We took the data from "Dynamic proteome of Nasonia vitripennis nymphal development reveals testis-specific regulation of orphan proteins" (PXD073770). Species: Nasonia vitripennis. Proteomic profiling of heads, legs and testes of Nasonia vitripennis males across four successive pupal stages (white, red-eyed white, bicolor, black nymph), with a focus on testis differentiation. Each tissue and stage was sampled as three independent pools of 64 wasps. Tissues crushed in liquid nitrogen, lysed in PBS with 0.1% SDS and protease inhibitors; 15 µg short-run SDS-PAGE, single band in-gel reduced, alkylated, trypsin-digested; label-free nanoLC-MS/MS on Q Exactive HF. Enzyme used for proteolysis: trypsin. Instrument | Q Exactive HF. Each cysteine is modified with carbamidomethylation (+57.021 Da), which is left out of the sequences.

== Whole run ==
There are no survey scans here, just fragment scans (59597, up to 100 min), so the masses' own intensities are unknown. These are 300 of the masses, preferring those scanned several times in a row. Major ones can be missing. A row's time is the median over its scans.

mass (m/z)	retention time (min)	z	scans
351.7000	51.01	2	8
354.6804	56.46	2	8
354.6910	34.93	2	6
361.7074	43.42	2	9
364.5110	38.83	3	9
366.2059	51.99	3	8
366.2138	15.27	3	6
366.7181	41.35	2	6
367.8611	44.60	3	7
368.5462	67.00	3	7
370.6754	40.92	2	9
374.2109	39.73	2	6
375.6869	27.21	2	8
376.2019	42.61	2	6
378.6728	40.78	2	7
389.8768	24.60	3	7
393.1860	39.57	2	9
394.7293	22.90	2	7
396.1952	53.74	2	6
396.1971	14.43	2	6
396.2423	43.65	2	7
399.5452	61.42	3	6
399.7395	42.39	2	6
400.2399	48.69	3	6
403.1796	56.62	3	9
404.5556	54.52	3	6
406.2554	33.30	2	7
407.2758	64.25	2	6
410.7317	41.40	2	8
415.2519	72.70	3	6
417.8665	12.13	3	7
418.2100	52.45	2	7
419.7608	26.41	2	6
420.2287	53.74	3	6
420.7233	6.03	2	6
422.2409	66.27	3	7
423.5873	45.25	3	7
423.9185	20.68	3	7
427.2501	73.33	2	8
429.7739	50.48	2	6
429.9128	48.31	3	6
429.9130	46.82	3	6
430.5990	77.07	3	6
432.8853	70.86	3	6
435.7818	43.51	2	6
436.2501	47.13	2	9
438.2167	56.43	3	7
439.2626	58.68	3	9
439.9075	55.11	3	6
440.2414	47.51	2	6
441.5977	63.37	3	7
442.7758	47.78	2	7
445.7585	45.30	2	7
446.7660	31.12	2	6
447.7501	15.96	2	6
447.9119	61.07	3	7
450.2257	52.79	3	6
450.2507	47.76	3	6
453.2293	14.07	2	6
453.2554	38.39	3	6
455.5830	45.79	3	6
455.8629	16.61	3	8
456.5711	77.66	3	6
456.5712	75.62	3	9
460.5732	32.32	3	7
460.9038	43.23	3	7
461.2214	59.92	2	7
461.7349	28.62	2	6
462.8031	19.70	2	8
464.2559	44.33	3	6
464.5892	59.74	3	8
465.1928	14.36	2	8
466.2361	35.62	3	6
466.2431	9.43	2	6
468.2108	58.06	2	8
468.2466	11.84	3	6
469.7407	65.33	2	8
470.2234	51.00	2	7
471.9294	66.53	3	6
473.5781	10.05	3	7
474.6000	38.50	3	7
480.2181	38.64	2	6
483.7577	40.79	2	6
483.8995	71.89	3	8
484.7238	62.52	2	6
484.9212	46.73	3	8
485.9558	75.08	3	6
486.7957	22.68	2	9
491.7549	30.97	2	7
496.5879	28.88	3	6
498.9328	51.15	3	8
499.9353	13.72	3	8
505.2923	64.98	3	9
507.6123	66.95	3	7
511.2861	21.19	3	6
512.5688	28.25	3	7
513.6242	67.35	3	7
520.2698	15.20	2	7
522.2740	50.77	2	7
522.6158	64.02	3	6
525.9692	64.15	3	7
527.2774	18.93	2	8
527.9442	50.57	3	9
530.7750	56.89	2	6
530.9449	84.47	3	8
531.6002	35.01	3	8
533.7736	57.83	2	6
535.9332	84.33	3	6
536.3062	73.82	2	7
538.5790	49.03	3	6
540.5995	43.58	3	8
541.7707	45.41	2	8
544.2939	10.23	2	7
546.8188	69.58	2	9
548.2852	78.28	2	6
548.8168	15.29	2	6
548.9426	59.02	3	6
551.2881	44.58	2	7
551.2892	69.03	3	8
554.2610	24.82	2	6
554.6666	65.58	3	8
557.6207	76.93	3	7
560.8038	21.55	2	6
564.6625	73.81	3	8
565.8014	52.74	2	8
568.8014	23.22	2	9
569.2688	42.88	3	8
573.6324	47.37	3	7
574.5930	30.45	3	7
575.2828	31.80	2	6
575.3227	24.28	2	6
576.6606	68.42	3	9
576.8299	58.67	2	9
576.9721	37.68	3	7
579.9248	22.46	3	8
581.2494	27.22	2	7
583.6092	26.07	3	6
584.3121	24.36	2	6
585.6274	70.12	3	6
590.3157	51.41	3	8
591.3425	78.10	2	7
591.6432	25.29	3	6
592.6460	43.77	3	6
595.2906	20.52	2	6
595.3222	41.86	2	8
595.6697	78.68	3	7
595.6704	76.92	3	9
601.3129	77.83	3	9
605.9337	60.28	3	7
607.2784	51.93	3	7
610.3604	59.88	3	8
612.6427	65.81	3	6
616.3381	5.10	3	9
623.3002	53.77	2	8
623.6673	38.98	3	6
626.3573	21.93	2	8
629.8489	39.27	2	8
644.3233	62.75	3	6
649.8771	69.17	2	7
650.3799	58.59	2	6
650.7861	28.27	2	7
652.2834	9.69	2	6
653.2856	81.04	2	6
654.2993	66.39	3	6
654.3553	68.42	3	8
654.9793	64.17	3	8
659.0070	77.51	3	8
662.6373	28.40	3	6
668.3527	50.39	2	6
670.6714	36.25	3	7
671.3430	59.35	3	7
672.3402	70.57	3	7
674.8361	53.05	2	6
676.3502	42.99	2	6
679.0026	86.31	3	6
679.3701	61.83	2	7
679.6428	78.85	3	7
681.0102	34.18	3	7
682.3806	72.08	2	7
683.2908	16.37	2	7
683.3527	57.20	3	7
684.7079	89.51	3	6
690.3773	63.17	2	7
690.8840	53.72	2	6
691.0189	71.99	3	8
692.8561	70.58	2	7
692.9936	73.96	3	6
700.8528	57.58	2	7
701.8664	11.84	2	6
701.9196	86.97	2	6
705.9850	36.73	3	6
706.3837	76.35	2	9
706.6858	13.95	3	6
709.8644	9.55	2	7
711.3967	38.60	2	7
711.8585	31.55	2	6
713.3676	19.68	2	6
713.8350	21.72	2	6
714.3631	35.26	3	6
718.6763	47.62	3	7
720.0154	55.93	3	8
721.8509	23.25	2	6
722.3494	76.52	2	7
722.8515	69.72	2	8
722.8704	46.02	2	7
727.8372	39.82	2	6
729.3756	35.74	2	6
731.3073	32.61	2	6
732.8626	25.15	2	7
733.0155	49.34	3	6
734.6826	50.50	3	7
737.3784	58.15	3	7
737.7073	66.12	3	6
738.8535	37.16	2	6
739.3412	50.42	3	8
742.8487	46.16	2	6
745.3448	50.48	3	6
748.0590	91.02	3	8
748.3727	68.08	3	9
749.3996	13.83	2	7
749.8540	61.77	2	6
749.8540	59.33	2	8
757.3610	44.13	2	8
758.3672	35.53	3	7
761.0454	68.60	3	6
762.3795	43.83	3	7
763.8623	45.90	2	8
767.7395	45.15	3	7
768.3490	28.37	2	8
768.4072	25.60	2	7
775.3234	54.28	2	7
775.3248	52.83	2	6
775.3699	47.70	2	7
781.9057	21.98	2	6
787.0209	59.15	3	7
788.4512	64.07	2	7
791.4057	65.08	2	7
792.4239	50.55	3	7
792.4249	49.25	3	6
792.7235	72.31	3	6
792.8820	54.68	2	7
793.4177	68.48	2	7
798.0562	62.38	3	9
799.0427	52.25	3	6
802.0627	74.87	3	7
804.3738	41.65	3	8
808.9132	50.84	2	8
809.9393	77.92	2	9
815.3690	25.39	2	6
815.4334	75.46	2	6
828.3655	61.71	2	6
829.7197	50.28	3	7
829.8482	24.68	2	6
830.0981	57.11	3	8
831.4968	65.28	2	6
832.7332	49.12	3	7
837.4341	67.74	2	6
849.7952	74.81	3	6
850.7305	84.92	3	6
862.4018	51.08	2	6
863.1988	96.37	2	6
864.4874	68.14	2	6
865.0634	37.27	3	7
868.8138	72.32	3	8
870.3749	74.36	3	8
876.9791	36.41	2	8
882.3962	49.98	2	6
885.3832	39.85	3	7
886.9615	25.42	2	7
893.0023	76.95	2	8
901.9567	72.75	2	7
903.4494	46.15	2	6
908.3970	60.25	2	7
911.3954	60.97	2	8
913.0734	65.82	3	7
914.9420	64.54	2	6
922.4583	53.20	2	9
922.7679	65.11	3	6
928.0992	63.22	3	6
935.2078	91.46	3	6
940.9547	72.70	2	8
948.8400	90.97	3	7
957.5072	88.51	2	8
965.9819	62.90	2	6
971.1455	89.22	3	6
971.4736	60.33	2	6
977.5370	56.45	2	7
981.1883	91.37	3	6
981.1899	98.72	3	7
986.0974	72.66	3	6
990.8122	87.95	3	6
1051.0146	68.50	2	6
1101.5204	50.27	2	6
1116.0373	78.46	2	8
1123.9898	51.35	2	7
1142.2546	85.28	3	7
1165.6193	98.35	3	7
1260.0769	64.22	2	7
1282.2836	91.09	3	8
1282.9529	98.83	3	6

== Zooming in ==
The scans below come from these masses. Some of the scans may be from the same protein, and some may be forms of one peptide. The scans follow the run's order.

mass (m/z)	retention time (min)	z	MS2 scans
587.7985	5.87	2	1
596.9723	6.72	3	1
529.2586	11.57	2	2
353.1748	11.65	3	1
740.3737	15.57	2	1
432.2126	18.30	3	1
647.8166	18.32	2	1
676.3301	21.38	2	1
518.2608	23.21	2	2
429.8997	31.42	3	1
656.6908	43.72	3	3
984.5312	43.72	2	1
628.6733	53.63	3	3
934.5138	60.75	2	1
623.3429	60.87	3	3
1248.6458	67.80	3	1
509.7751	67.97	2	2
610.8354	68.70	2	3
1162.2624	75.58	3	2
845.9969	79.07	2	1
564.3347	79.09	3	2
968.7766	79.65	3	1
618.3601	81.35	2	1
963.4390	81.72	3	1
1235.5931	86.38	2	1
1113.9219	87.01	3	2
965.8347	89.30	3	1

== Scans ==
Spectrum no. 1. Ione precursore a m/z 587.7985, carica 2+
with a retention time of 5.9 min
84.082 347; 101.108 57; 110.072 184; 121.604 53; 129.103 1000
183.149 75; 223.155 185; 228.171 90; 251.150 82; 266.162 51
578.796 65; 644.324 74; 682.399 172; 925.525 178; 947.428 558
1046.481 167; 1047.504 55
Peaks accounted for:
y_5 644.324
y_8 +TSD 947.428
y_9 +V 1046.481
b_2 +KV 228.171
y_1-H2O 129.103
y_2-H2O 266.162
a_1 101.108
precursor-H2O++ 578.796
imm. K-NH3 84.082
imm. H 110.072
Call: KVTSDMQTHK (confidence 90%)

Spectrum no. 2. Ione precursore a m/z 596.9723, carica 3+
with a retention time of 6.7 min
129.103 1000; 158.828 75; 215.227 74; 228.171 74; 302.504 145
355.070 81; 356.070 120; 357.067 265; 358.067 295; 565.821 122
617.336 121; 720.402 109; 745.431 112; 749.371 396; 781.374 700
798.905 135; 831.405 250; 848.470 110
Peaks accounted for:
y_5 617.336
y_6 +K 745.431
y_13++ 781.374
b_2 +KV 228.171
y_13-CH4SO++ 749.371
b_14-H2O++ 798.905
Call: KVTSDM[Oxidation]QTHKNTNLR (confidence 60%)

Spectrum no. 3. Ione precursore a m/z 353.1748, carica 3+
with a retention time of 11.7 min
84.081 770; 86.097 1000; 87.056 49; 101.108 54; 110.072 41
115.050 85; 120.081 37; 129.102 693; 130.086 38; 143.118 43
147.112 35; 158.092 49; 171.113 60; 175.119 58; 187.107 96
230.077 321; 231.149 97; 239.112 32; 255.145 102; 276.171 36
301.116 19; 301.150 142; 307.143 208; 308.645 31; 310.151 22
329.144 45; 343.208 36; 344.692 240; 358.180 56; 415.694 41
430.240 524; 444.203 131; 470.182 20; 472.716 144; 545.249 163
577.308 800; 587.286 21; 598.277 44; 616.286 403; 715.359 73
Peaks accounted for:
y_1 +K 147.112
y_2 +C 307.143
y_3 +H 444.203
y_4 +T 545.249
y_5 +A 616.286
y_5++ 308.645
y_6 +V 715.359
y_6++ 358.180
y_7++ +D 415.694
y_9++ +GG 472.716
b_2 +IG 171.113
y_1-H2O 129.102
y_1-NH3 130.086
y_5-H2O 598.277
a_2 143.118
int GGD 230.077
int ATH 310.151
int GGDV 329.144
int ATHC 470.182
imm. K-NH3 84.081
imm. L/I 86.097
imm. K 101.108
imm. H 110.072
Call: IGGDVATHCK (confidence 99%)

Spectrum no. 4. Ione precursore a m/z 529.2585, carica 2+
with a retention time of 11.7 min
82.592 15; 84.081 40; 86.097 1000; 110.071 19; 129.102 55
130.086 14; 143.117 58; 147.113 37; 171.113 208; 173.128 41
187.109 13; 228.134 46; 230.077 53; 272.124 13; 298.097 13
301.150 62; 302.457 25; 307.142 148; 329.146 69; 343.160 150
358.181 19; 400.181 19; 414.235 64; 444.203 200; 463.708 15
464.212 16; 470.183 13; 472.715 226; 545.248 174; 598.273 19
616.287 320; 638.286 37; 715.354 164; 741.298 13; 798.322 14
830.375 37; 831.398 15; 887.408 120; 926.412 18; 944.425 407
The same neutral mass as scan 3, at another charge and at about the same time. Recurring here: that scan's y_1, y_2, y_3, y_4, y_5, y_6, y_6++ and y_9++.
Peaks accounted for:
y_1 +K 147.113
y_2 +C 307.142
y_3 +H 444.203
y_4 +T 545.248
y_5 +A 616.287
y_6 +V 715.354
y_6++ 358.181
y_7 +D 830.375
y_8 +G 887.408
y_9 +G 944.425
y_9++ 472.715
b_2 +IG 171.113
b_3 +G 228.134
b_4 +D 343.160
y_1-H2O 129.102
y_1-NH3 130.086
y_5-H2O 598.273
y_9-H2O 926.412
y_9-H2O++ 463.708
a_2 143.117
int GGD 230.077
int GDV 272.124
int HC 298.097
int GGDV 329.146
int ATHC 470.183
imm. K-NH3 84.081
imm. L/I 86.097
imm. H 110.071
y_9-H2O++ isotope 464.212
Call: IGGDVATHCK (confidence 99%)

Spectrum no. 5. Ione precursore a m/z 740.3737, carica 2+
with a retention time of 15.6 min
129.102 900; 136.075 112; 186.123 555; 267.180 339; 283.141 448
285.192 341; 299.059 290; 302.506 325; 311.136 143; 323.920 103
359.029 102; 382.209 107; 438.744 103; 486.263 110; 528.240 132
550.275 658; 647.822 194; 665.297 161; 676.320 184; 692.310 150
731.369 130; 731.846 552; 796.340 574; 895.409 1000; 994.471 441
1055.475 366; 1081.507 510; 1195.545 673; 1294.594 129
Peaks accounted for:
y_4 550.275
y_5 +D 665.297
y_6 +M 796.340
y_7 +V 895.409
y_8 +V 994.471
y_9 +S 1081.507
y_10 +N 1195.545
y_11++ +V 647.822
b_2 +GK 186.123
b_3 +V 285.192
b_5 +NS 486.263
y_1-H2O 129.102
b_3-H2O 267.180
b_4-NH3 382.209
precursor-H2O++ 731.369
precursor-NH3++ 731.846
Call: GKVNSVVMDSCRK (confidence 99%)

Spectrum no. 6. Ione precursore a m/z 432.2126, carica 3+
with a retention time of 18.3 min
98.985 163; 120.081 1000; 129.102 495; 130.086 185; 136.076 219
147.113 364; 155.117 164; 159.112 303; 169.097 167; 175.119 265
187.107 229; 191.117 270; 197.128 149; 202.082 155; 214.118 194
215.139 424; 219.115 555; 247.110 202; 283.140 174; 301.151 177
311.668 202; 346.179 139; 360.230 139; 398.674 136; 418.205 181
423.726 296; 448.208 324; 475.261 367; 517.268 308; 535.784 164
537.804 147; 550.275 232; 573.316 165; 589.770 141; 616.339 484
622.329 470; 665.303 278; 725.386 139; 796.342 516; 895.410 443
Against scan 5, the neutral mass is about 185.12 Da lighter. Recurring here: scan 5's y_4, y_5, y_6 and y_7. Shifted by that mass: that scan's b_5 to 301.151 (b_3 here).
Peaks accounted for:
y_1 +K 147.113
y_4 +SCR 550.275
y_5 +D 665.303
y_6 +M 796.342
y_6++ 398.674
y_7 +V 895.410
y_7++ 448.208
b_2 +VN 214.118
b_3 +S 301.151
y_1-H2O 129.102
y_1-NH3 130.086
y_10-NH3++ 589.770
b_3-H2O 283.140
Call: VNSVVMDSCRK (confidence 99%)
Another precursor seems to contribute: M[Oxidation]VVVGEGR [z=2] - y_1 175.119, b_2 247.110, b_3 346.179, y_4 418.205, y_5 517.268, y_6 616.339

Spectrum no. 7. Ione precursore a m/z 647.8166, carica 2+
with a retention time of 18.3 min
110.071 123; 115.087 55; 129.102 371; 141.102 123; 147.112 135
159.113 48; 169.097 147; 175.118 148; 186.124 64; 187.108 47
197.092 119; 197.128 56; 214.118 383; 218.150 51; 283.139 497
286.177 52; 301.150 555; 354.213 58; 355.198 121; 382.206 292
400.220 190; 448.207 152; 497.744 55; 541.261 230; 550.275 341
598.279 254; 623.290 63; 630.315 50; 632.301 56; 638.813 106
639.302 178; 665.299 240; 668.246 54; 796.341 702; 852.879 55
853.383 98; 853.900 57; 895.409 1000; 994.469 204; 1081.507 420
Same neutral mass as scan 6, in a different charge state and at about the same time. The peaks in common include scan 6's b_2, b_3, y_1, y_4, y_5, y_6, y_7 and y_7++.
Peaks accounted for:
y_1 +K 147.112
y_4 +SCR 550.275
y_5 +D 665.299
y_6 +M 796.341
y_7 +V 895.409
y_7++ 448.207
y_8 +V 994.469
y_8++ 497.744
y_9 +S 1081.507
y_9++ 541.261
y_10++ +N 598.279
b_2 +VN 214.118
b_3 +S 301.150
b_4 +V 400.220
y_1-H2O 129.102
b_2-NH3 197.092
b_3-H2O 283.139
b_4-H2O 382.206
a_2 186.124
precursor-H2O++ 638.813
precursor-NH3++ 639.302
int SV-CO 159.113
int SV-H2O 169.097
int SV 187.108
int SVV 286.177
Call: VNSVVMDSCRK (confidence 99%)

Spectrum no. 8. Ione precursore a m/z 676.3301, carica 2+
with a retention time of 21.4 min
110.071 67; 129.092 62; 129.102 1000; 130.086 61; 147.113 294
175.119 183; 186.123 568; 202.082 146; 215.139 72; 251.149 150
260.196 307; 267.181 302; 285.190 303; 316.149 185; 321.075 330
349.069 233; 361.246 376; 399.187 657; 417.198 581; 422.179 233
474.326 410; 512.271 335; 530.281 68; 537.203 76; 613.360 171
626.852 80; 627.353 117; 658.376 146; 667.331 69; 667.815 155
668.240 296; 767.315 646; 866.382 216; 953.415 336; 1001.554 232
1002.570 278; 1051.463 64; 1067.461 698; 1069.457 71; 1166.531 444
Relative to scan 5, this peptide measures about 128.09 Da lighter. Shared peaks include that scan's b_2 and b_3. Shifted by that mass: that scan's y_4 to 422.179 (y_3 here), y_5 to 537.203 (y_4 here), y_6 to 668.240 (y_5 here), y_7 to 767.315 (y_6 here), y_8 to 866.382 (y_7 here).
Peaks accounted for:
y_1 +R 175.119
y_3 +SC 422.179
y_4 +D 537.203
y_5 +M 668.240
y_6 +V 767.315
y_7 +V 866.382
y_8 +S 953.415
y_9 +N 1067.461
y_10 +V 1166.531
b_2 +GK 186.123
b_3 +V 285.190
b_3-H2O 267.181
precursor-H2O++ 667.331
precursor-NH3++ 667.815
int NS 202.082
Call: GKVNSVVMDSCR (confidence 99%)

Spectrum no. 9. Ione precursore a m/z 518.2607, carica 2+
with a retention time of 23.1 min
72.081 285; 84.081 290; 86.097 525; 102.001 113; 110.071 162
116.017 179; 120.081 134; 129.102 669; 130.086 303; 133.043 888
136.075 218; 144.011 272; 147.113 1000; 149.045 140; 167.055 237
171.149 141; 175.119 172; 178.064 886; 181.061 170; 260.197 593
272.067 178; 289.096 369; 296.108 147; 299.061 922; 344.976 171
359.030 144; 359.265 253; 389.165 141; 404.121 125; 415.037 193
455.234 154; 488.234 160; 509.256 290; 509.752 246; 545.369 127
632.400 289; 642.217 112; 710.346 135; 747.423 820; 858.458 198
Peaks accounted for:
y_1 +K 147.113
y_2 +I 260.197
y_3 +V 359.265
y_5 +SV 545.369
y_6 +S 632.400
y_7 +D 747.423
b_2 +CQ 289.096
b_3 +D 404.121
y_1-H2O 129.102
y_1-NH3 130.086
y_8-NH3 858.458
b_2-NH3 272.067
a_1 133.043
precursor-H2O++ 509.256
precursor-NH3++ 509.752
int DSSV 389.165
imm. V 72.081
imm. K-NH3 84.081
imm. L/I 86.097
Call: CQDSSVVIK (confidence 99%)

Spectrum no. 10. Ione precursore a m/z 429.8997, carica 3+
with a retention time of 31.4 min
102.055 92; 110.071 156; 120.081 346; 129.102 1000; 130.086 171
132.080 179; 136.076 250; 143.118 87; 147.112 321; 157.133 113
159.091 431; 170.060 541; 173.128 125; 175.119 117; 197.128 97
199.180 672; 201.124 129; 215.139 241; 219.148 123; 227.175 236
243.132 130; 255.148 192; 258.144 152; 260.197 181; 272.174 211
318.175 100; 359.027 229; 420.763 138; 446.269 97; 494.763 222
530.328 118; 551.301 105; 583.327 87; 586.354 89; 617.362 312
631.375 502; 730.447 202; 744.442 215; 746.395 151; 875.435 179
Peaks accounted for:
y_1 +K 147.112
y_3 +GN 318.175
y_4 +K 446.269
y_5 +H 583.327
y_6 +Y 746.395
y_7 +E 875.435
y_8++ +I 494.763
y_9++ +L 551.301
y_1-H2O 129.102
y_1-NH3 130.086
a_2 272.174
imm. E 102.055
imm. H 110.071
imm. Y 136.076
imm. W 159.091
Call: WLIEYHKGNK (confidence 99%)

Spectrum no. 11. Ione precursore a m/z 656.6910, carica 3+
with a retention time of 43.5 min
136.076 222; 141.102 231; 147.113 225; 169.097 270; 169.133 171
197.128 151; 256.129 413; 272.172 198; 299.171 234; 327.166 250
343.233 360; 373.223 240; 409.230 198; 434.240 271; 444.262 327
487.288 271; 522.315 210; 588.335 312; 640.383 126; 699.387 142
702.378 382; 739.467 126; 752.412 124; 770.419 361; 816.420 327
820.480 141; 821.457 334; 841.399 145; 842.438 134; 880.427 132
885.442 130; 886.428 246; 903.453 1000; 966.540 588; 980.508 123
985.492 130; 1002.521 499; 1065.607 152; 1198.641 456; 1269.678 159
Peaks accounted for:
y_1 +K 147.113
y_3 +PV 343.233
y_5 +GS 487.288
y_6 +T 588.335
y_7 +N 702.378
y_8 +N 816.420
y_9 +S 903.453
y_10 +V 1002.521
y_12 +PV 1198.641
y_13 +A 1269.678
y_16++ +PFK 821.457
b_3 +TGP 256.129
b_4 +A 327.166
b_7 +PFK 699.387
b_8 +A 770.419
b_9++ +P 434.240
b_10 +V 966.540
b_11 +V 1065.607
y_9-H2O 885.442
y_9-NH3 886.428
y_10-NH3 985.492
b_8-H2O 752.412
a_4 299.171
int PA-CO 141.102
int PA 169.097
int PV-CO 169.133
int PV 197.128
int PFK 373.223
int APFK 444.262
int PFKAPV 640.383
Call: TGPAPFKAPVVSNNTGSPVK (confidence 99%)

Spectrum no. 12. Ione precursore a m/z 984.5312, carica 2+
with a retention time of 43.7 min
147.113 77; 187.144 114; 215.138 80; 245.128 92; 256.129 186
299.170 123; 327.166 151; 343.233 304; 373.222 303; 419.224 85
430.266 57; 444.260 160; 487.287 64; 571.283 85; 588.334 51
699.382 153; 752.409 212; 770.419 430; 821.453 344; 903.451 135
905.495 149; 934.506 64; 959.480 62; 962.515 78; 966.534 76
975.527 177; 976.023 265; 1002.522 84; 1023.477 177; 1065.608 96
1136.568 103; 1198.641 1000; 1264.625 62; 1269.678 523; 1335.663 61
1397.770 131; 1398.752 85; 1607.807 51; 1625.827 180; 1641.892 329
The same neutral mass as scan 11, at another charge and at about the same time. Shared peaks include that scan's y_3, y_5, y_6, y_9, y_10, y_12, y_13 and y_16++.
Peaks accounted for:
y_1 +K 147.113
y_3 +PV 343.233
y_4 +S 430.266
y_5 +G 487.287
y_6 +T 588.334
y_9 +SNN 903.451
y_10 +V 1002.522
y_12 +PV 1198.641
y_13 +A 1269.678
y_14 +K 1397.770
y_16 +PF 1641.892
y_16++ 821.453
y_18++ +PA 905.495
b_3 +TGP 256.129
b_4 +A 327.166
b_6 +PF 571.283
b_7 +K 699.382
b_8 +A 770.419
b_10 +PV 966.534
b_11 +V 1065.608
b_17 1625.827
b_8-H2O 752.409
b_17-H2O 1607.807
a_4 299.170
precursor-H2O++ 975.527
precursor-NH3++ 976.023
int PF 245.128
int PFK 373.222
int APFK 444.260
Call: TGPAPFKAPVVSNNTGSPVK (confidence 99%)
Another precursor seems to contribute: TIEGSGSAQINTM[Oxidation]ELSGGAK [z=2] - b_2 215.138, y_5 419.224, y_10 1023.477, y_12 1264.625, y_13 1335.663

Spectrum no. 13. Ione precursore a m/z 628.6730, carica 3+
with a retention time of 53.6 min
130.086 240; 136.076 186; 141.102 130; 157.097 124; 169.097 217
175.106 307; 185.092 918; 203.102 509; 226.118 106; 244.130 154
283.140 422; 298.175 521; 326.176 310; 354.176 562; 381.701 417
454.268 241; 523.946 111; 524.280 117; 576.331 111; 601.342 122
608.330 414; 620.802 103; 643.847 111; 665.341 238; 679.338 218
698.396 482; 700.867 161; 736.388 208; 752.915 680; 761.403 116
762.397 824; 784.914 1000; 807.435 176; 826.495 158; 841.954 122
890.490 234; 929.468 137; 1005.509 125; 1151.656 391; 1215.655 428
Peaks accounted for:
y_5 665.341
y_6 +P 762.397
y_6++ 381.701
y_7 +K 890.490
y_8 +D 1005.509
y_10 +PI 1215.655
y_10++ 608.330
y_11++ +A 643.847
y_12++ +N 700.867
y_13++ +A 736.388
y_14++ +P 784.914
b_2 +TT 203.102
y_5-CH4SO 601.342
y_6-CH4SO 698.396
y_7-CH4SO 826.495
y_10-CH4SO 1151.656
y_10-CH4SO++ 576.331
y_14-CH4SO++ 752.915
b_2-H2O 185.092
b_3-H2O 298.175
a_2 175.106
int PA-CO 141.102
int PA 169.097
int DK 244.130
int PAN 283.140
int PANA 354.176
int PIDK 454.268
Call: TTLPANAPIDKPPVFM[Oxidation]R (confidence 99%)

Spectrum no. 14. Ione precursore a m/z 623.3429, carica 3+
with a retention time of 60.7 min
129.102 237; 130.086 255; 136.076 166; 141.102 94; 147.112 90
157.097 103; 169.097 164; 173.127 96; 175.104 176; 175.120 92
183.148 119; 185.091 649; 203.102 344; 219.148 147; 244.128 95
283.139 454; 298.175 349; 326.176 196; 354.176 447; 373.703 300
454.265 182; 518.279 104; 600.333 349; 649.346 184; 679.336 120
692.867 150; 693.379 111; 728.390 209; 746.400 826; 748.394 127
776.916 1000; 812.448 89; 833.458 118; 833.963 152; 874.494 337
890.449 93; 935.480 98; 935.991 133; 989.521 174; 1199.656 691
Compared with scan 13, the neutral mass is about 15.99 Da lighter. Recurring here: scan 13's b_2. Shifted by that mass, divided by the ion's charge: scan 13's y_5 to 649.346, y_6 to 746.400, y_6++ to 373.703, y_7 to 874.494, y_8 to 989.521.
Peaks accounted for:
y_1 +R 175.120
y_5 649.346
y_6 +P 746.400
y_6++ 373.703
y_7 +K 874.494
y_8 +D 989.521
y_10 +PI 1199.656
y_10++ 600.333
y_12++ +NA 692.867
y_13++ +A 728.390
y_14++ +P 776.916
y_14+++ 518.279
y_15++ +L 833.458
b_2 +TT 203.102
b_2-H2O 185.091
b_3-H2O 298.175
b_8-H2O 748.394
int PA-CO 141.102
int PA 169.097
int DK 244.128
int PAN 283.139
int PANA 354.176
int PIDK 454.265
y_15++ isotope 833.963
Call: TTLPANAPIDKPPVFMR (confidence 99%)

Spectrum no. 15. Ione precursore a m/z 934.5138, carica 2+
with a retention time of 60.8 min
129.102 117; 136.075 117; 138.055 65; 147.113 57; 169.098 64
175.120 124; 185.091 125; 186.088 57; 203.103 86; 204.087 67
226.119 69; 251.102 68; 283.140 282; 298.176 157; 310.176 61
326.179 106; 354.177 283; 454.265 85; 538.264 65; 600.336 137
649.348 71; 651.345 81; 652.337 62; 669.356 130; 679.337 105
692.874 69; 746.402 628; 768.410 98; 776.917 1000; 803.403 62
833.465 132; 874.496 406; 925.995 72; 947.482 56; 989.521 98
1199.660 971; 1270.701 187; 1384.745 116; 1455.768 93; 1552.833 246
Same neutral mass as scan 14, in a different charge state and at about the same time. The peaks in common include that scan's y_6, y_7, y_8, y_10, y_10++, y_12++, y_14++ and y_15++.
Peaks accounted for:
y_1 +R 175.120
y_5 649.348
y_6 +P 746.402
y_7 +K 874.496
y_8 +D 989.521
y_10 +PI 1199.660
y_10++ 600.336
y_11 +A 1270.701
y_12 +N 1384.745
y_12++ 692.874
y_13 +A 1455.768
y_14 +P 1552.833
y_14++ 776.917
y_15++ +L 833.465
b_2 +TT 203.103
b_7 669.356
y_14-NH3++ 768.410
b_2-H2O 185.091
b_3-H2O 298.176
b_7-H2O 651.345
b_7-NH3 652.337
precursor-NH3++ 925.995
int PA 169.098
int AN 186.088
int PAN 283.140
int PANA 354.177
int PIDK 454.265
Call: TTLPANAPIDKPPVFMR (confidence 90%)

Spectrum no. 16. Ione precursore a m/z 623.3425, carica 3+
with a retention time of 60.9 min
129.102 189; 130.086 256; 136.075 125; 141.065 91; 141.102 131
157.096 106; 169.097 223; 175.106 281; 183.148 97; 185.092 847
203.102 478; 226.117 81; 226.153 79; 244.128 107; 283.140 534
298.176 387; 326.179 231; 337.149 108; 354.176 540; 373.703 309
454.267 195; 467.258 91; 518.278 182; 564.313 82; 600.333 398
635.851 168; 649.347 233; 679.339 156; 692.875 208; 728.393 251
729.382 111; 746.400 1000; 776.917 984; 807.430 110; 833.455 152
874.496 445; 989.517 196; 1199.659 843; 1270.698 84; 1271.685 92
The same precursor as scan 14 and at about the same time. Shared peaks include scan 14's y_8, y_10, y_10++, y_12++, y_13++, y_14++, y_14+++ and y_15++.
Peaks accounted for:
y_5 649.347
y_6 +P 746.400
y_6++ 373.703
y_7 +K 874.496
y_8 +D 989.517
y_10 +PI 1199.659
y_10++ 600.333
y_11 +A 1270.698
y_11++ 635.851
y_12++ +N 692.875
y_13++ +A 728.393
y_14++ +P 776.917
y_14+++ 518.278
y_15++ +L 833.455
b_2 +TT 203.102
b_2-H2O 185.092
b_3-H2O 298.176
a_2 175.106
int PA-CO 141.102
int PA 169.097
int KP 226.153
int DK 244.128
int PAN 283.140
int PANA 354.176
int PIDK 454.267
int PANAPI 564.313
Call: TTLPANAPIDKPPVFMR (confidence 99%)

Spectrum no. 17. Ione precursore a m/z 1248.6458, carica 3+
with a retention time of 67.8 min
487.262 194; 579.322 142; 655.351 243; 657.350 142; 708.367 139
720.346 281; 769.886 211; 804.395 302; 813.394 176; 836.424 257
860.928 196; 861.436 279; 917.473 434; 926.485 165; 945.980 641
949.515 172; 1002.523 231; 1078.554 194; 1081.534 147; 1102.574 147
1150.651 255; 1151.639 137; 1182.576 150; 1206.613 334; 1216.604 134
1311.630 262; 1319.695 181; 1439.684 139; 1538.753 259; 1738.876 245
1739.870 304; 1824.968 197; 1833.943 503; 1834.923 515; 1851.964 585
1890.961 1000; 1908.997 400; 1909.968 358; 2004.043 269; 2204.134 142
Peaks accounted for:
y_4 579.322
y_5 +E 708.367
y_6 +Q 836.424
y_7 +I 949.515
y_8 +E 1078.554
y_9 +Q 1206.613
y_10 +I 1319.695
y_15 1833.943
y_15++ 917.473
y_16 +G 1890.961
y_16++ 945.980
y_17 +L 2004.043
y_17++ 1002.523
y_19 +SL 2204.134
y_19++ 1102.574
b_5 487.262
b_7 +PA 655.351
b_11 1081.534
b_12 +T 1182.576
b_13 +E 1311.630
b_14 +Q 1439.684
b_14++ 720.346
b_15 +V 1538.753
b_15++ 769.886
b_16++ +S 813.394
b_17 +L 1738.876
b_18 +L 1851.964
b_18++ 926.485
b_19 +G 1908.997
b_16-H2O++ 804.395
b_17-H2O++ 860.928
b_17-NH3++ 861.436
b_18-NH3 1834.923
b_17 isotope 1739.870
Call: TAASRPAPSNQTEQVSLLGPTSTQIQEIQEFREK as its M+2 isotope (confidence 99%)

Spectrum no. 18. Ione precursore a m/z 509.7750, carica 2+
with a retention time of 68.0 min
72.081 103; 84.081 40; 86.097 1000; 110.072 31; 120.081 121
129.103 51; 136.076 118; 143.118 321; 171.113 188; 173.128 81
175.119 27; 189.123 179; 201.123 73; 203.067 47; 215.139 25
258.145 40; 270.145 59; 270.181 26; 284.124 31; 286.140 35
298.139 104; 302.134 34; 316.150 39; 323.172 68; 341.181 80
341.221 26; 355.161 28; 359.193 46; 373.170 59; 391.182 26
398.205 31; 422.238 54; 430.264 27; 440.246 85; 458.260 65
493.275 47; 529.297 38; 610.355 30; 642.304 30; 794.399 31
Peaks accounted for:
y_2 +LG 189.123
y_4 +DS 391.182
b_2 +GL 171.113
b_3 +S 258.145
b_4 +T 359.193
b_5 +V 458.260
b_6 +A 529.297
y_4-H2O 373.170
b_4-H2O 341.181
b_5-H2O 440.246
b_7-H2O 610.355
a_2 143.118
a_5 430.264
int LS-CO 173.128
int LS 201.123
int DS 203.067
int VAV 270.181
int VDS-H2O 284.124
int AVD 286.140
int DSL-H2O 298.139
int VDS 302.134
int DSL 316.150
imm. V 72.081
imm. L/I 86.097
Call: GLSTVAVDSLG (confidence 99%)

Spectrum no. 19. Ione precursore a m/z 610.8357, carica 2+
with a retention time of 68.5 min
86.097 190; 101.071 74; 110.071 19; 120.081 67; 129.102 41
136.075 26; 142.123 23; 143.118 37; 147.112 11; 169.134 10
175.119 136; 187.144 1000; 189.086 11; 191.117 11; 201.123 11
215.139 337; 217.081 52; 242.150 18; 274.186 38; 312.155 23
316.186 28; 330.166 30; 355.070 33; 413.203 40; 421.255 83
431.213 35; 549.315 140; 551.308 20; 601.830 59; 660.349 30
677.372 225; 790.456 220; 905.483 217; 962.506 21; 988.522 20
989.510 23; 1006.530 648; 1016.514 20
Peaks accounted for:
y_1 +R 175.119
y_2 +V 274.186
y_3 +F 421.255
y_4 +Q 549.315
y_5 +Q 677.372
y_6 +L 790.456
y_7 +D 905.483
y_8 +T 1006.530
b_2 +TL 215.139
b_3 +T 316.186
b_4 +D 431.213
y_5-NH3 660.349
y_8-H2O 988.522
y_8-NH3 989.510
y_9-H2O++ 551.308
b_4-H2O 413.203
a_2 187.144
precursor-H2O++ 601.830
int TD-CO 189.086
int TD 217.081
int LQ 242.150
int LTD-H2O 312.155
int LTD 330.166
imm. L/I 86.097
imm. Q 101.071
imm. F 120.081
Call: TLTDLQQFVR (confidence 99%)

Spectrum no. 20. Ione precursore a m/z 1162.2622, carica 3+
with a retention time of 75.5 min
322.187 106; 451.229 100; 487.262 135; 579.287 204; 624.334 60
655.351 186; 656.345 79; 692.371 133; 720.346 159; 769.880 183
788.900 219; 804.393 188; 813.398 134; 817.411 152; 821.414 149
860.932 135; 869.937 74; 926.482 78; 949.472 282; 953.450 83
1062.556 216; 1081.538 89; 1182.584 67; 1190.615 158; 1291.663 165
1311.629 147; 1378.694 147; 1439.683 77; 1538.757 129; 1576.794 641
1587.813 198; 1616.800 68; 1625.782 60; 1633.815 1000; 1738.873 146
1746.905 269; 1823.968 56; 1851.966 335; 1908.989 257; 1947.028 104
Peaks accounted for:
y_2 +FR 322.187
y_3 +E 451.229
y_4 +Q 579.287
y_5 +I 692.371
y_6 +E 821.414
y_7 +Q 949.472
y_8 +I 1062.556
y_9 +Q 1190.615
y_10 +T 1291.663
y_11 +S 1378.694
y_13 +PT 1576.794
y_13++ 788.900
y_14 +G 1633.815
y_14++ 817.411
y_15 +L 1746.905
y_17 +SL 1947.028
b_5 487.262
b_7 +PA 655.351
b_11 1081.538
b_12 +T 1182.584
b_13 +E 1311.629
b_14 +Q 1439.683
b_14++ 720.346
b_15 +V 1538.757
b_15++ 769.880
b_16 +S 1625.782
b_16++ 813.398
b_17 +L 1738.873
b_17++ 869.937
b_18 +L 1851.966
b_18++ 926.482
b_19 +G 1908.989
y_6-NH3 804.393
y_14-NH3 1616.800
b_17-H2O++ 860.932
a_18 1823.968
Call: TAASRPAPSNQTEQVSLLGPTSTQIQEIQEFR (confidence 99%)

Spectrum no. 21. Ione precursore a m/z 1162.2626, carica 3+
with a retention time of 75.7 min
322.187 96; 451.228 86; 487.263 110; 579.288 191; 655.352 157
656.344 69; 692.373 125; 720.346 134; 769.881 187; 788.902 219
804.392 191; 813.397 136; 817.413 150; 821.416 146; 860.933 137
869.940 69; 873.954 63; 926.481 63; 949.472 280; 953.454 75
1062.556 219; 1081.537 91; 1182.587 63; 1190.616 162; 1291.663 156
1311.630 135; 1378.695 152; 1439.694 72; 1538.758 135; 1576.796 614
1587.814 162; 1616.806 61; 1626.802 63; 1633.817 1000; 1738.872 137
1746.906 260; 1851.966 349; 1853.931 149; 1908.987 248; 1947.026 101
Same precursor as scan 20 and at about the same time. The peaks in common include that scan's y_10, y_11, y_13, y_13++, y_14, y_14++, y_15 and y_17.
Peaks accounted for:
y_2 +FR 322.187
y_3 +E 451.228
y_4 +Q 579.288
y_5 +I 692.373
y_6 +E 821.416
y_7 +Q 949.472
y_8 +I 1062.556
y_9 +Q 1190.616
y_10 +T 1291.663
y_11 +S 1378.695
y_13 +PT 1576.796
y_13++ 788.902
y_14 +G 1633.817
y_14++ 817.413
y_15 +L 1746.906
y_15++ 873.954
y_17 +SL 1947.026
b_5 487.263
b_7 +PA 655.352
b_11 1081.537
b_12 +T 1182.587
b_13 +E 1311.630
b_14 +Q 1439.694
b_14++ 720.346
b_15 +V 1538.758
b_15++ 769.881
b_16++ +S 813.397
b_17 +L 1738.872
b_17++ 869.940
b_18 +L 1851.966
b_18++ 926.481
b_19 +G 1908.987
y_6-NH3 804.392
b_17-H2O++ 860.933
Call: TAASRPAPSNQTEQVSLLGPTSTQIQEIQEFR (confidence 99%)

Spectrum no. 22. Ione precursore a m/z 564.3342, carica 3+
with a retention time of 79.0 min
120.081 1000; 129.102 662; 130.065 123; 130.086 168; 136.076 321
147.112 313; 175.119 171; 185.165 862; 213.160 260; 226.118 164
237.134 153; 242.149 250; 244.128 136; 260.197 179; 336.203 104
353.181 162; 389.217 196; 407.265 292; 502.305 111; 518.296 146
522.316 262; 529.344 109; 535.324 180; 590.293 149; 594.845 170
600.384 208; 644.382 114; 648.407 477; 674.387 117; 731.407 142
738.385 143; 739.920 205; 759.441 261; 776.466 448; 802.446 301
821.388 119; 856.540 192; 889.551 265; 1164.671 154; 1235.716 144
Peaks accounted for:
y_1 +K 147.112
y_2 +L 260.197
y_3 +F 407.265
y_4 +Q 535.324
y_5 +L 648.407
y_6 +Q 776.466
y_7 +I 889.551
y_9 +FQ 1164.671
y_10 +A 1235.716
y_12++ +DK 739.920
b_2 +LV 213.160
b_6 674.387
b_7 +Q 802.446
y_1-H2O 129.102
y_1-NH3 130.086
y_4-NH3 518.296
y_6-NH3 759.441
y_12-NH3++ 731.407
a_2 185.165
int QI 242.149
int DK 244.128
int FQI 389.217
int LQFL 502.305
imm. F 120.081
Call: LVDKAFQIQLQFLK (confidence 99%)

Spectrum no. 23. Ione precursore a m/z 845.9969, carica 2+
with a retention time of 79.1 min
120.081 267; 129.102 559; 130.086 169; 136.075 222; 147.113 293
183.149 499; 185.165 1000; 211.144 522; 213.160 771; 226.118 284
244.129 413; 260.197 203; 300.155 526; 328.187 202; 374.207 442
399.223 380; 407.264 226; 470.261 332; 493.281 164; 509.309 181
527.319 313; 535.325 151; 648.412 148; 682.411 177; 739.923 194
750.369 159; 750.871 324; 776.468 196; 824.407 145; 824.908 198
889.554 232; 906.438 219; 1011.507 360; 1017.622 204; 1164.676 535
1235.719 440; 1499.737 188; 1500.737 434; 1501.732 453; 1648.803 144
The same neutral mass as scan 22, at another charge and at about the same time. Recurring here: that scan's y_3, y_4, y_5, y_6, y_7, y_9, y_10 and y_12++.
Peaks accounted for:
y_1 +K 147.113
y_2 +L 260.197
y_3 +F 407.264
y_4 +Q 535.325
y_5 +L 648.412
y_6 +Q 776.468
y_7 +I 889.554
y_8 +Q 1017.622
y_8++ 509.309
y_9 +F 1164.676
y_10 +A 1235.719
y_11++ +K 682.411
y_12++ +D 739.923
b_2 +LV 213.160
b_3 +D 328.187
b_5 +KA 527.319
y_1-H2O 129.102
y_1-NH3 130.086
a_2 185.165
int DK 244.129
imm. F 120.081
Call: LVDKAFQIQLQFLK (confidence 99%)

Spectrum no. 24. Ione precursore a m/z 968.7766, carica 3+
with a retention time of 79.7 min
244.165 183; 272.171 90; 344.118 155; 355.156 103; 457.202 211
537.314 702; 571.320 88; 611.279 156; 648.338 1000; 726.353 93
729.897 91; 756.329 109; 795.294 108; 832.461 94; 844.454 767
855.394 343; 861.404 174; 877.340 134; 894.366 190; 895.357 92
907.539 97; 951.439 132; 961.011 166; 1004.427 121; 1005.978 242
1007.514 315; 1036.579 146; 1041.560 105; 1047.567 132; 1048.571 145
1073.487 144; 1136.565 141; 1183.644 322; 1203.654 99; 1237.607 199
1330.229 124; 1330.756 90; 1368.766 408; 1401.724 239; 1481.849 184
Peaks accounted for:
y_5 648.338
y_7 +PV 844.454
y_8 +Y 1007.514
y_9 +E 1136.565
y_10 +T 1237.607
y_17++ 1005.978
b_7 795.294
b_8 +V 894.366
b_8-NH3 877.340
int NND 344.118
int PIGNND 611.279
Call: SSEM[Oxidation]NVMVPIGNNDYTEYPVPEQFK (confidence 50%); alternatively SSEMNVM[Oxidation]VPIGNNDYTEYPVPEQFK (confidence 40%)

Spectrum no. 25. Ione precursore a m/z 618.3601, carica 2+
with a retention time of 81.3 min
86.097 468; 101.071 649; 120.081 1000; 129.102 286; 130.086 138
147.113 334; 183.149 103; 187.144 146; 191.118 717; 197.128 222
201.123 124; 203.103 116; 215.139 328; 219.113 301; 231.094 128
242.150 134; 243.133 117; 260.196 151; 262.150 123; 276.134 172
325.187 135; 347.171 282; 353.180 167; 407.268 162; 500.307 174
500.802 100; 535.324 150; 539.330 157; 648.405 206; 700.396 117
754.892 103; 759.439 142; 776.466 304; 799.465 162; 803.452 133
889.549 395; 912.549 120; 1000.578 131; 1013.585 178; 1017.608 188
Relative to scan 23, this peptide measures about 455.27 Da lighter. Shared peaks include that scan's y_1, y_2, y_3, y_4, y_5, y_6, y_7 and y_8.
Peaks accounted for:
y_1 +K 147.113
y_2 +L 260.196
y_3 +F 407.268
y_4 +Q 535.324
y_5 +L 648.405
y_6 +Q 776.466
y_7 +I 889.549
y_8 +Q 1017.608
b_2 +AF 219.113
b_3 +Q 347.171
y_1-H2O 129.102
y_1-NH3 130.086
y_6-NH3 759.439
y_8-NH3 1000.578
a_2 191.118
int QI 242.150
int FQ 276.134
imm. L/I 86.097
imm. Q 101.071
imm. F 120.081
Call: AFQIQLQFLK (confidence 99%)

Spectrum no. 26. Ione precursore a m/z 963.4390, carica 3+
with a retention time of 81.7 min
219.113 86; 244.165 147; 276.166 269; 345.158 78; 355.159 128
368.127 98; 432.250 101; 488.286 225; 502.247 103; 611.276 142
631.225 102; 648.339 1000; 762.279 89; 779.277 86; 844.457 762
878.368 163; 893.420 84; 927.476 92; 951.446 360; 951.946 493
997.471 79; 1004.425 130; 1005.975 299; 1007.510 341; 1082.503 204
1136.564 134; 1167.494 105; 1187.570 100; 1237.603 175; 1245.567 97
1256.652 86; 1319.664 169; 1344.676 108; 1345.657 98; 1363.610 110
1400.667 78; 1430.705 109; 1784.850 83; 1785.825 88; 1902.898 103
Peaks accounted for:
y_5 648.339
y_7 +PV 844.457
y_8 +Y 1007.510
y_9 +E 1136.564
y_10 +T 1237.603
y_11 +Y 1400.667
y_17++ 1005.975
b_8 878.368
y_17-NH3++ 997.471
b_7-NH3 762.279
int MNV 345.158
int PEQ 355.159
int PIGNND 611.276
Call: SSEMNVMVPIGNNDYTEYPVPEQFK (confidence 90%)

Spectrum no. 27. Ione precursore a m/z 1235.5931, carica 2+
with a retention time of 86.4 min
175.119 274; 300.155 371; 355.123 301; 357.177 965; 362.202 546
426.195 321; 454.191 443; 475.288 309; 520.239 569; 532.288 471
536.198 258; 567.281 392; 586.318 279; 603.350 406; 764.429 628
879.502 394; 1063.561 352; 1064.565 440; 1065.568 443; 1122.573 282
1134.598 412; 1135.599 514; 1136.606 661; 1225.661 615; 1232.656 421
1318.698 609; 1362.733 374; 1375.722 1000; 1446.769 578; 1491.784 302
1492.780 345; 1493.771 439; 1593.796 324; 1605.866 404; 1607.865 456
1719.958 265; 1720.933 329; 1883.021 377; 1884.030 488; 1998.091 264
Peaks accounted for:
y_3 +SQK 362.202
y_4 +L 475.288
y_5 +Q 603.350
y_7 +YI 879.502
y_9 +QD 1122.573
y_11 +PV 1318.698
y_12 +G 1375.722
y_13 +A 1446.769
y_14 +M[Oxidation] 1593.796
b_3 +[Acetyl]-SVA 300.155
b_4 +G 357.177
b_5 +Y 520.239
y_5-NH3 586.318
Call: [Acetyl]-SVAGYEDLM[Oxidation]AGPVQDYIQLSQK (confidence 99%)

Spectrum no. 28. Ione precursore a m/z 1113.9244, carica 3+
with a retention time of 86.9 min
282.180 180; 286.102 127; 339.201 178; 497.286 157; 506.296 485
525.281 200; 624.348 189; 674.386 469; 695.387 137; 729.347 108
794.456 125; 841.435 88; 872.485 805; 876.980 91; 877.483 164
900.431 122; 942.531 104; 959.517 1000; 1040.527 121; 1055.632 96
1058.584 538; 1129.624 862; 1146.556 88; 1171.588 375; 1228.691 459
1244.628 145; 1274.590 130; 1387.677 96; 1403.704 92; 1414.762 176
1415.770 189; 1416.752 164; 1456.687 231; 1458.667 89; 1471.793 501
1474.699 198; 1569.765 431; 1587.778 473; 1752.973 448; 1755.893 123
Peaks accounted for:
y_4 506.296
y_6 +PA 674.386
y_8 +PT 872.485
y_9 +S 959.517
y_10 +V 1058.584
y_11 +A 1129.624
y_12 +V 1228.691
y_13 +W 1414.762
y_14 +G 1471.793
y_17 +PAL 1752.973
y_17++ 876.980
b_8 900.431
b_11 +SAI 1171.588
b_13 +SE 1387.677
b_14 +S 1474.699
b_15 +I 1587.778
b_14-H2O 1456.687
b_14-NH3++ 729.347
b_15-H2O 1569.765
int IPA 282.180
int PALG 339.201
int PALGW 525.281
int PALGWV 624.348
y_17++ isotope 877.483
y_13 isotope 1415.770
Call: GSPFFNHLSAISESIPALGWVAVSPTPAPYVK (confidence 90%)

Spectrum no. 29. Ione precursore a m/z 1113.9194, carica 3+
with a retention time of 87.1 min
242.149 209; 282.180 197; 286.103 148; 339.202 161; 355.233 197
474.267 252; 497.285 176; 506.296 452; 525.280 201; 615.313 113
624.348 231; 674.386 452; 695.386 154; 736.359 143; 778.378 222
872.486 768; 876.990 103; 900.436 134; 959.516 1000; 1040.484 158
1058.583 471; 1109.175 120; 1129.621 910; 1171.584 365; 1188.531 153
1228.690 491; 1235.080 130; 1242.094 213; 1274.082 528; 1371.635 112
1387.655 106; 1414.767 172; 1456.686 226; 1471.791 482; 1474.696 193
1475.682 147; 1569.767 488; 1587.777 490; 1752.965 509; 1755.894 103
The same precursor as scan 28 and at about the same time. Recurring here: that scan's y_9, y_10, y_11, y_12, y_13, y_14, y_17 and y_17++.
Peaks accounted for:
y_4 506.296
y_6 +PA 674.386
y_8 +PT 872.486
y_9 +S 959.516
y_10 +V 1058.583
y_11 +A 1129.621
y_12 +V 1228.690
y_13 +W 1414.767
y_14 +G 1471.791
y_17 +PAL 1752.965
y_17++ 876.990
b_8 900.436
b_11 +SAI 1171.584
b_13 +SE 1387.655
b_14 +S 1474.696
b_15 +I 1587.777
b_10-H2O 1040.484
b_14-H2O 1456.686
b_15-H2O 1569.767
int ALG 242.149
int IPA 282.180
int PALG 339.202
int PALGW 525.280
int PALGWV 624.348
Call: GSPFFNHLSAISESIPALGWVAVSPTPAPYVK (confidence 90%)

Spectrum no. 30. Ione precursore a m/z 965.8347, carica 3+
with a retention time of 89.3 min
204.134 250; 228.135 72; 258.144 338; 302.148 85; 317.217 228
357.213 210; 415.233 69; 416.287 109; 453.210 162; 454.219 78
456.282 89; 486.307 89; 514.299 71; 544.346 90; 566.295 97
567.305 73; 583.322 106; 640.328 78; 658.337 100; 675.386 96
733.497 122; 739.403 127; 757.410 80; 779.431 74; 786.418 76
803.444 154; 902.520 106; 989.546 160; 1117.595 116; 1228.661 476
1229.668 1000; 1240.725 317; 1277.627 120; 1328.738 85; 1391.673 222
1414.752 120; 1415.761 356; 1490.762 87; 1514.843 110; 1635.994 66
Peaks accounted for:
y_2 +GK 204.134
y_3 +L 317.217
y_4 +V 416.287
y_5 +Q 544.346
y_6 +M 675.386
y_7 +Q 803.444
y_8 +V 902.520
y_9 +S 989.546
y_10 +Q 1117.595
y_11 +C 1277.627
y_12 +N 1391.673
y_13 +V 1490.762
b_3 +SAV 258.144
b_4 +V 357.213
b_5 +V 456.282
b_7 +DS 658.337
b_8 +V 757.410
y_7-NH3 786.418
b_7-H2O 640.328
b_8-H2O 739.403
int VQ 228.135
Call: SAVVVDSVVASIEFVNCQSVQMQVLGK as its M+2 isotope (confidence 99%)

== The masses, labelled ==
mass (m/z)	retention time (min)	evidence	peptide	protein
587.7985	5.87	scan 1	KVTSDMQTHK	Adenylyl cyclase-associated protein (A0A7M7QVC2)
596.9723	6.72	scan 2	KVTSDM[Oxidation]QTHKNTNLR (uncertain)	Adenylyl cyclase-associated protein (A0A7M7QVC2), if the peptide is right
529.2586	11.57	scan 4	IGGDVATHCK	Adenylyl cyclase-associated protein (A0A7M7QVC2)
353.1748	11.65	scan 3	IGGDVATHCK	Adenylyl cyclase-associated protein (A0A7M7QVC2)
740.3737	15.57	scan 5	GKVNSVVMDSCRK	Adenylyl cyclase-associated protein (A0A7M7QVC2)
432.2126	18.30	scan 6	VNSVVMDSCRK	Adenylyl cyclase-associated protein (A0A7M7QVC2)
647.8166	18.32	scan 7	VNSVVMDSCRK	Adenylyl cyclase-associated protein (A0A7M7QVC2)
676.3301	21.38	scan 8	GKVNSVVMDSCR	Adenylyl cyclase-associated protein (A0A7M7QVC2)
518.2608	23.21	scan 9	CQDSSVVIK	Adenylyl cyclase-associated protein (A0A7M7QVC2)
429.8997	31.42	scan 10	WLIEYHKGNK	Adenylyl cyclase-associated protein (A0A7M7QVC2)
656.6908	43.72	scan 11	TGPAPFKAPVVSNNTGSPVK	Adenylyl cyclase-associated protein (A0A7M7QVC2)
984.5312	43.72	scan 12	TGPAPFKAPVVSNNTGSPVK	Adenylyl cyclase-associated protein (A0A7M7QVC2)
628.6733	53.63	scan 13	TTLPANAPIDKPPVFM[Oxidation]R	Adenylyl cyclase-associated protein (A0A7M7QVC2)
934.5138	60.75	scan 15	TTLPANAPIDKPPVFMR	Adenylyl cyclase-associated protein (A0A7M7QVC2)
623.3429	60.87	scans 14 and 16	TTLPANAPIDKPPVFMR	Adenylyl cyclase-associated protein (A0A7M7QVC2)
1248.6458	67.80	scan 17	TAASRPAPSNQTEQVSLLGPTSTQIQEIQEFREK as its M+2 isotope	Adenylyl cyclase-associated protein (A0A7M7QVC2)
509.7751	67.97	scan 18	GLSTVAVDSLG	Adenylyl cyclase-associated protein (A0A7M7QVC2)
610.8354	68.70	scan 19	TLTDLQQFVR	Adenylyl cyclase-associated protein (A0A7M7QVC2)
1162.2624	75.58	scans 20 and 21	TAASRPAPSNQTEQVSLLGPTSTQIQEIQEFR	Adenylyl cyclase-associated protein (A0A7M7QVC2)
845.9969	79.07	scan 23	LVDKAFQIQLQFLK	Adenylyl cyclase-associated protein (A0A7M7QVC2)
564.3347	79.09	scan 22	LVDKAFQIQLQFLK	Adenylyl cyclase-associated protein (A0A7M7QVC2)
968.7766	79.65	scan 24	SSEM[Oxidation]NVMVPIGNNDYTEYPVPEQFK (site uncertain)	Adenylyl cyclase-associated protein (A0A7M7QVC2)
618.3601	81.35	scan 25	AFQIQLQFLK	Adenylyl cyclase-associated protein (A0A7M7QVC2)
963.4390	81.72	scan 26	SSEMNVMVPIGNNDYTEYPVPEQFK	Adenylyl cyclase-associated protein (A0A7M7QVC2)
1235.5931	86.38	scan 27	[Acetyl]-SVAGYEDLM[Oxidation]AGPVQDYIQLSQK	Adenylyl cyclase-associated protein (A0A7M7QVC2)
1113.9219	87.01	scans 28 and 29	GSPFFNHLSAISESIPALGWVAVSPTPAPYVK	Adenylyl cyclase-associated protein (A0A7M7QVC2)
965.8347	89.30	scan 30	SAVVVDSVVASIEFVNCQSVQMQVLGK as its M+2 isotope	Adenylyl cyclase-associated protein (A0A7M7QVC2)

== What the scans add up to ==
- Scans 1, 3, 4, 5, 6, 7, 8, 9, 10, 11, 12, 13, 14, 15, 16, 17, 18, 19, 20, 21, 22, 23, 24, 25, 26, 27, 28, 29 and 30: 19 peptides of Adenylyl cyclase-associated protein (A0A7M7QVC2). These scans cover residues 710-789, 792-823, 857-866, 927-936, 942-978, 983-992, 1010-1058, 1088-1112 and 1119-1129 of its 1129 residues. Scan 2 may belong here too.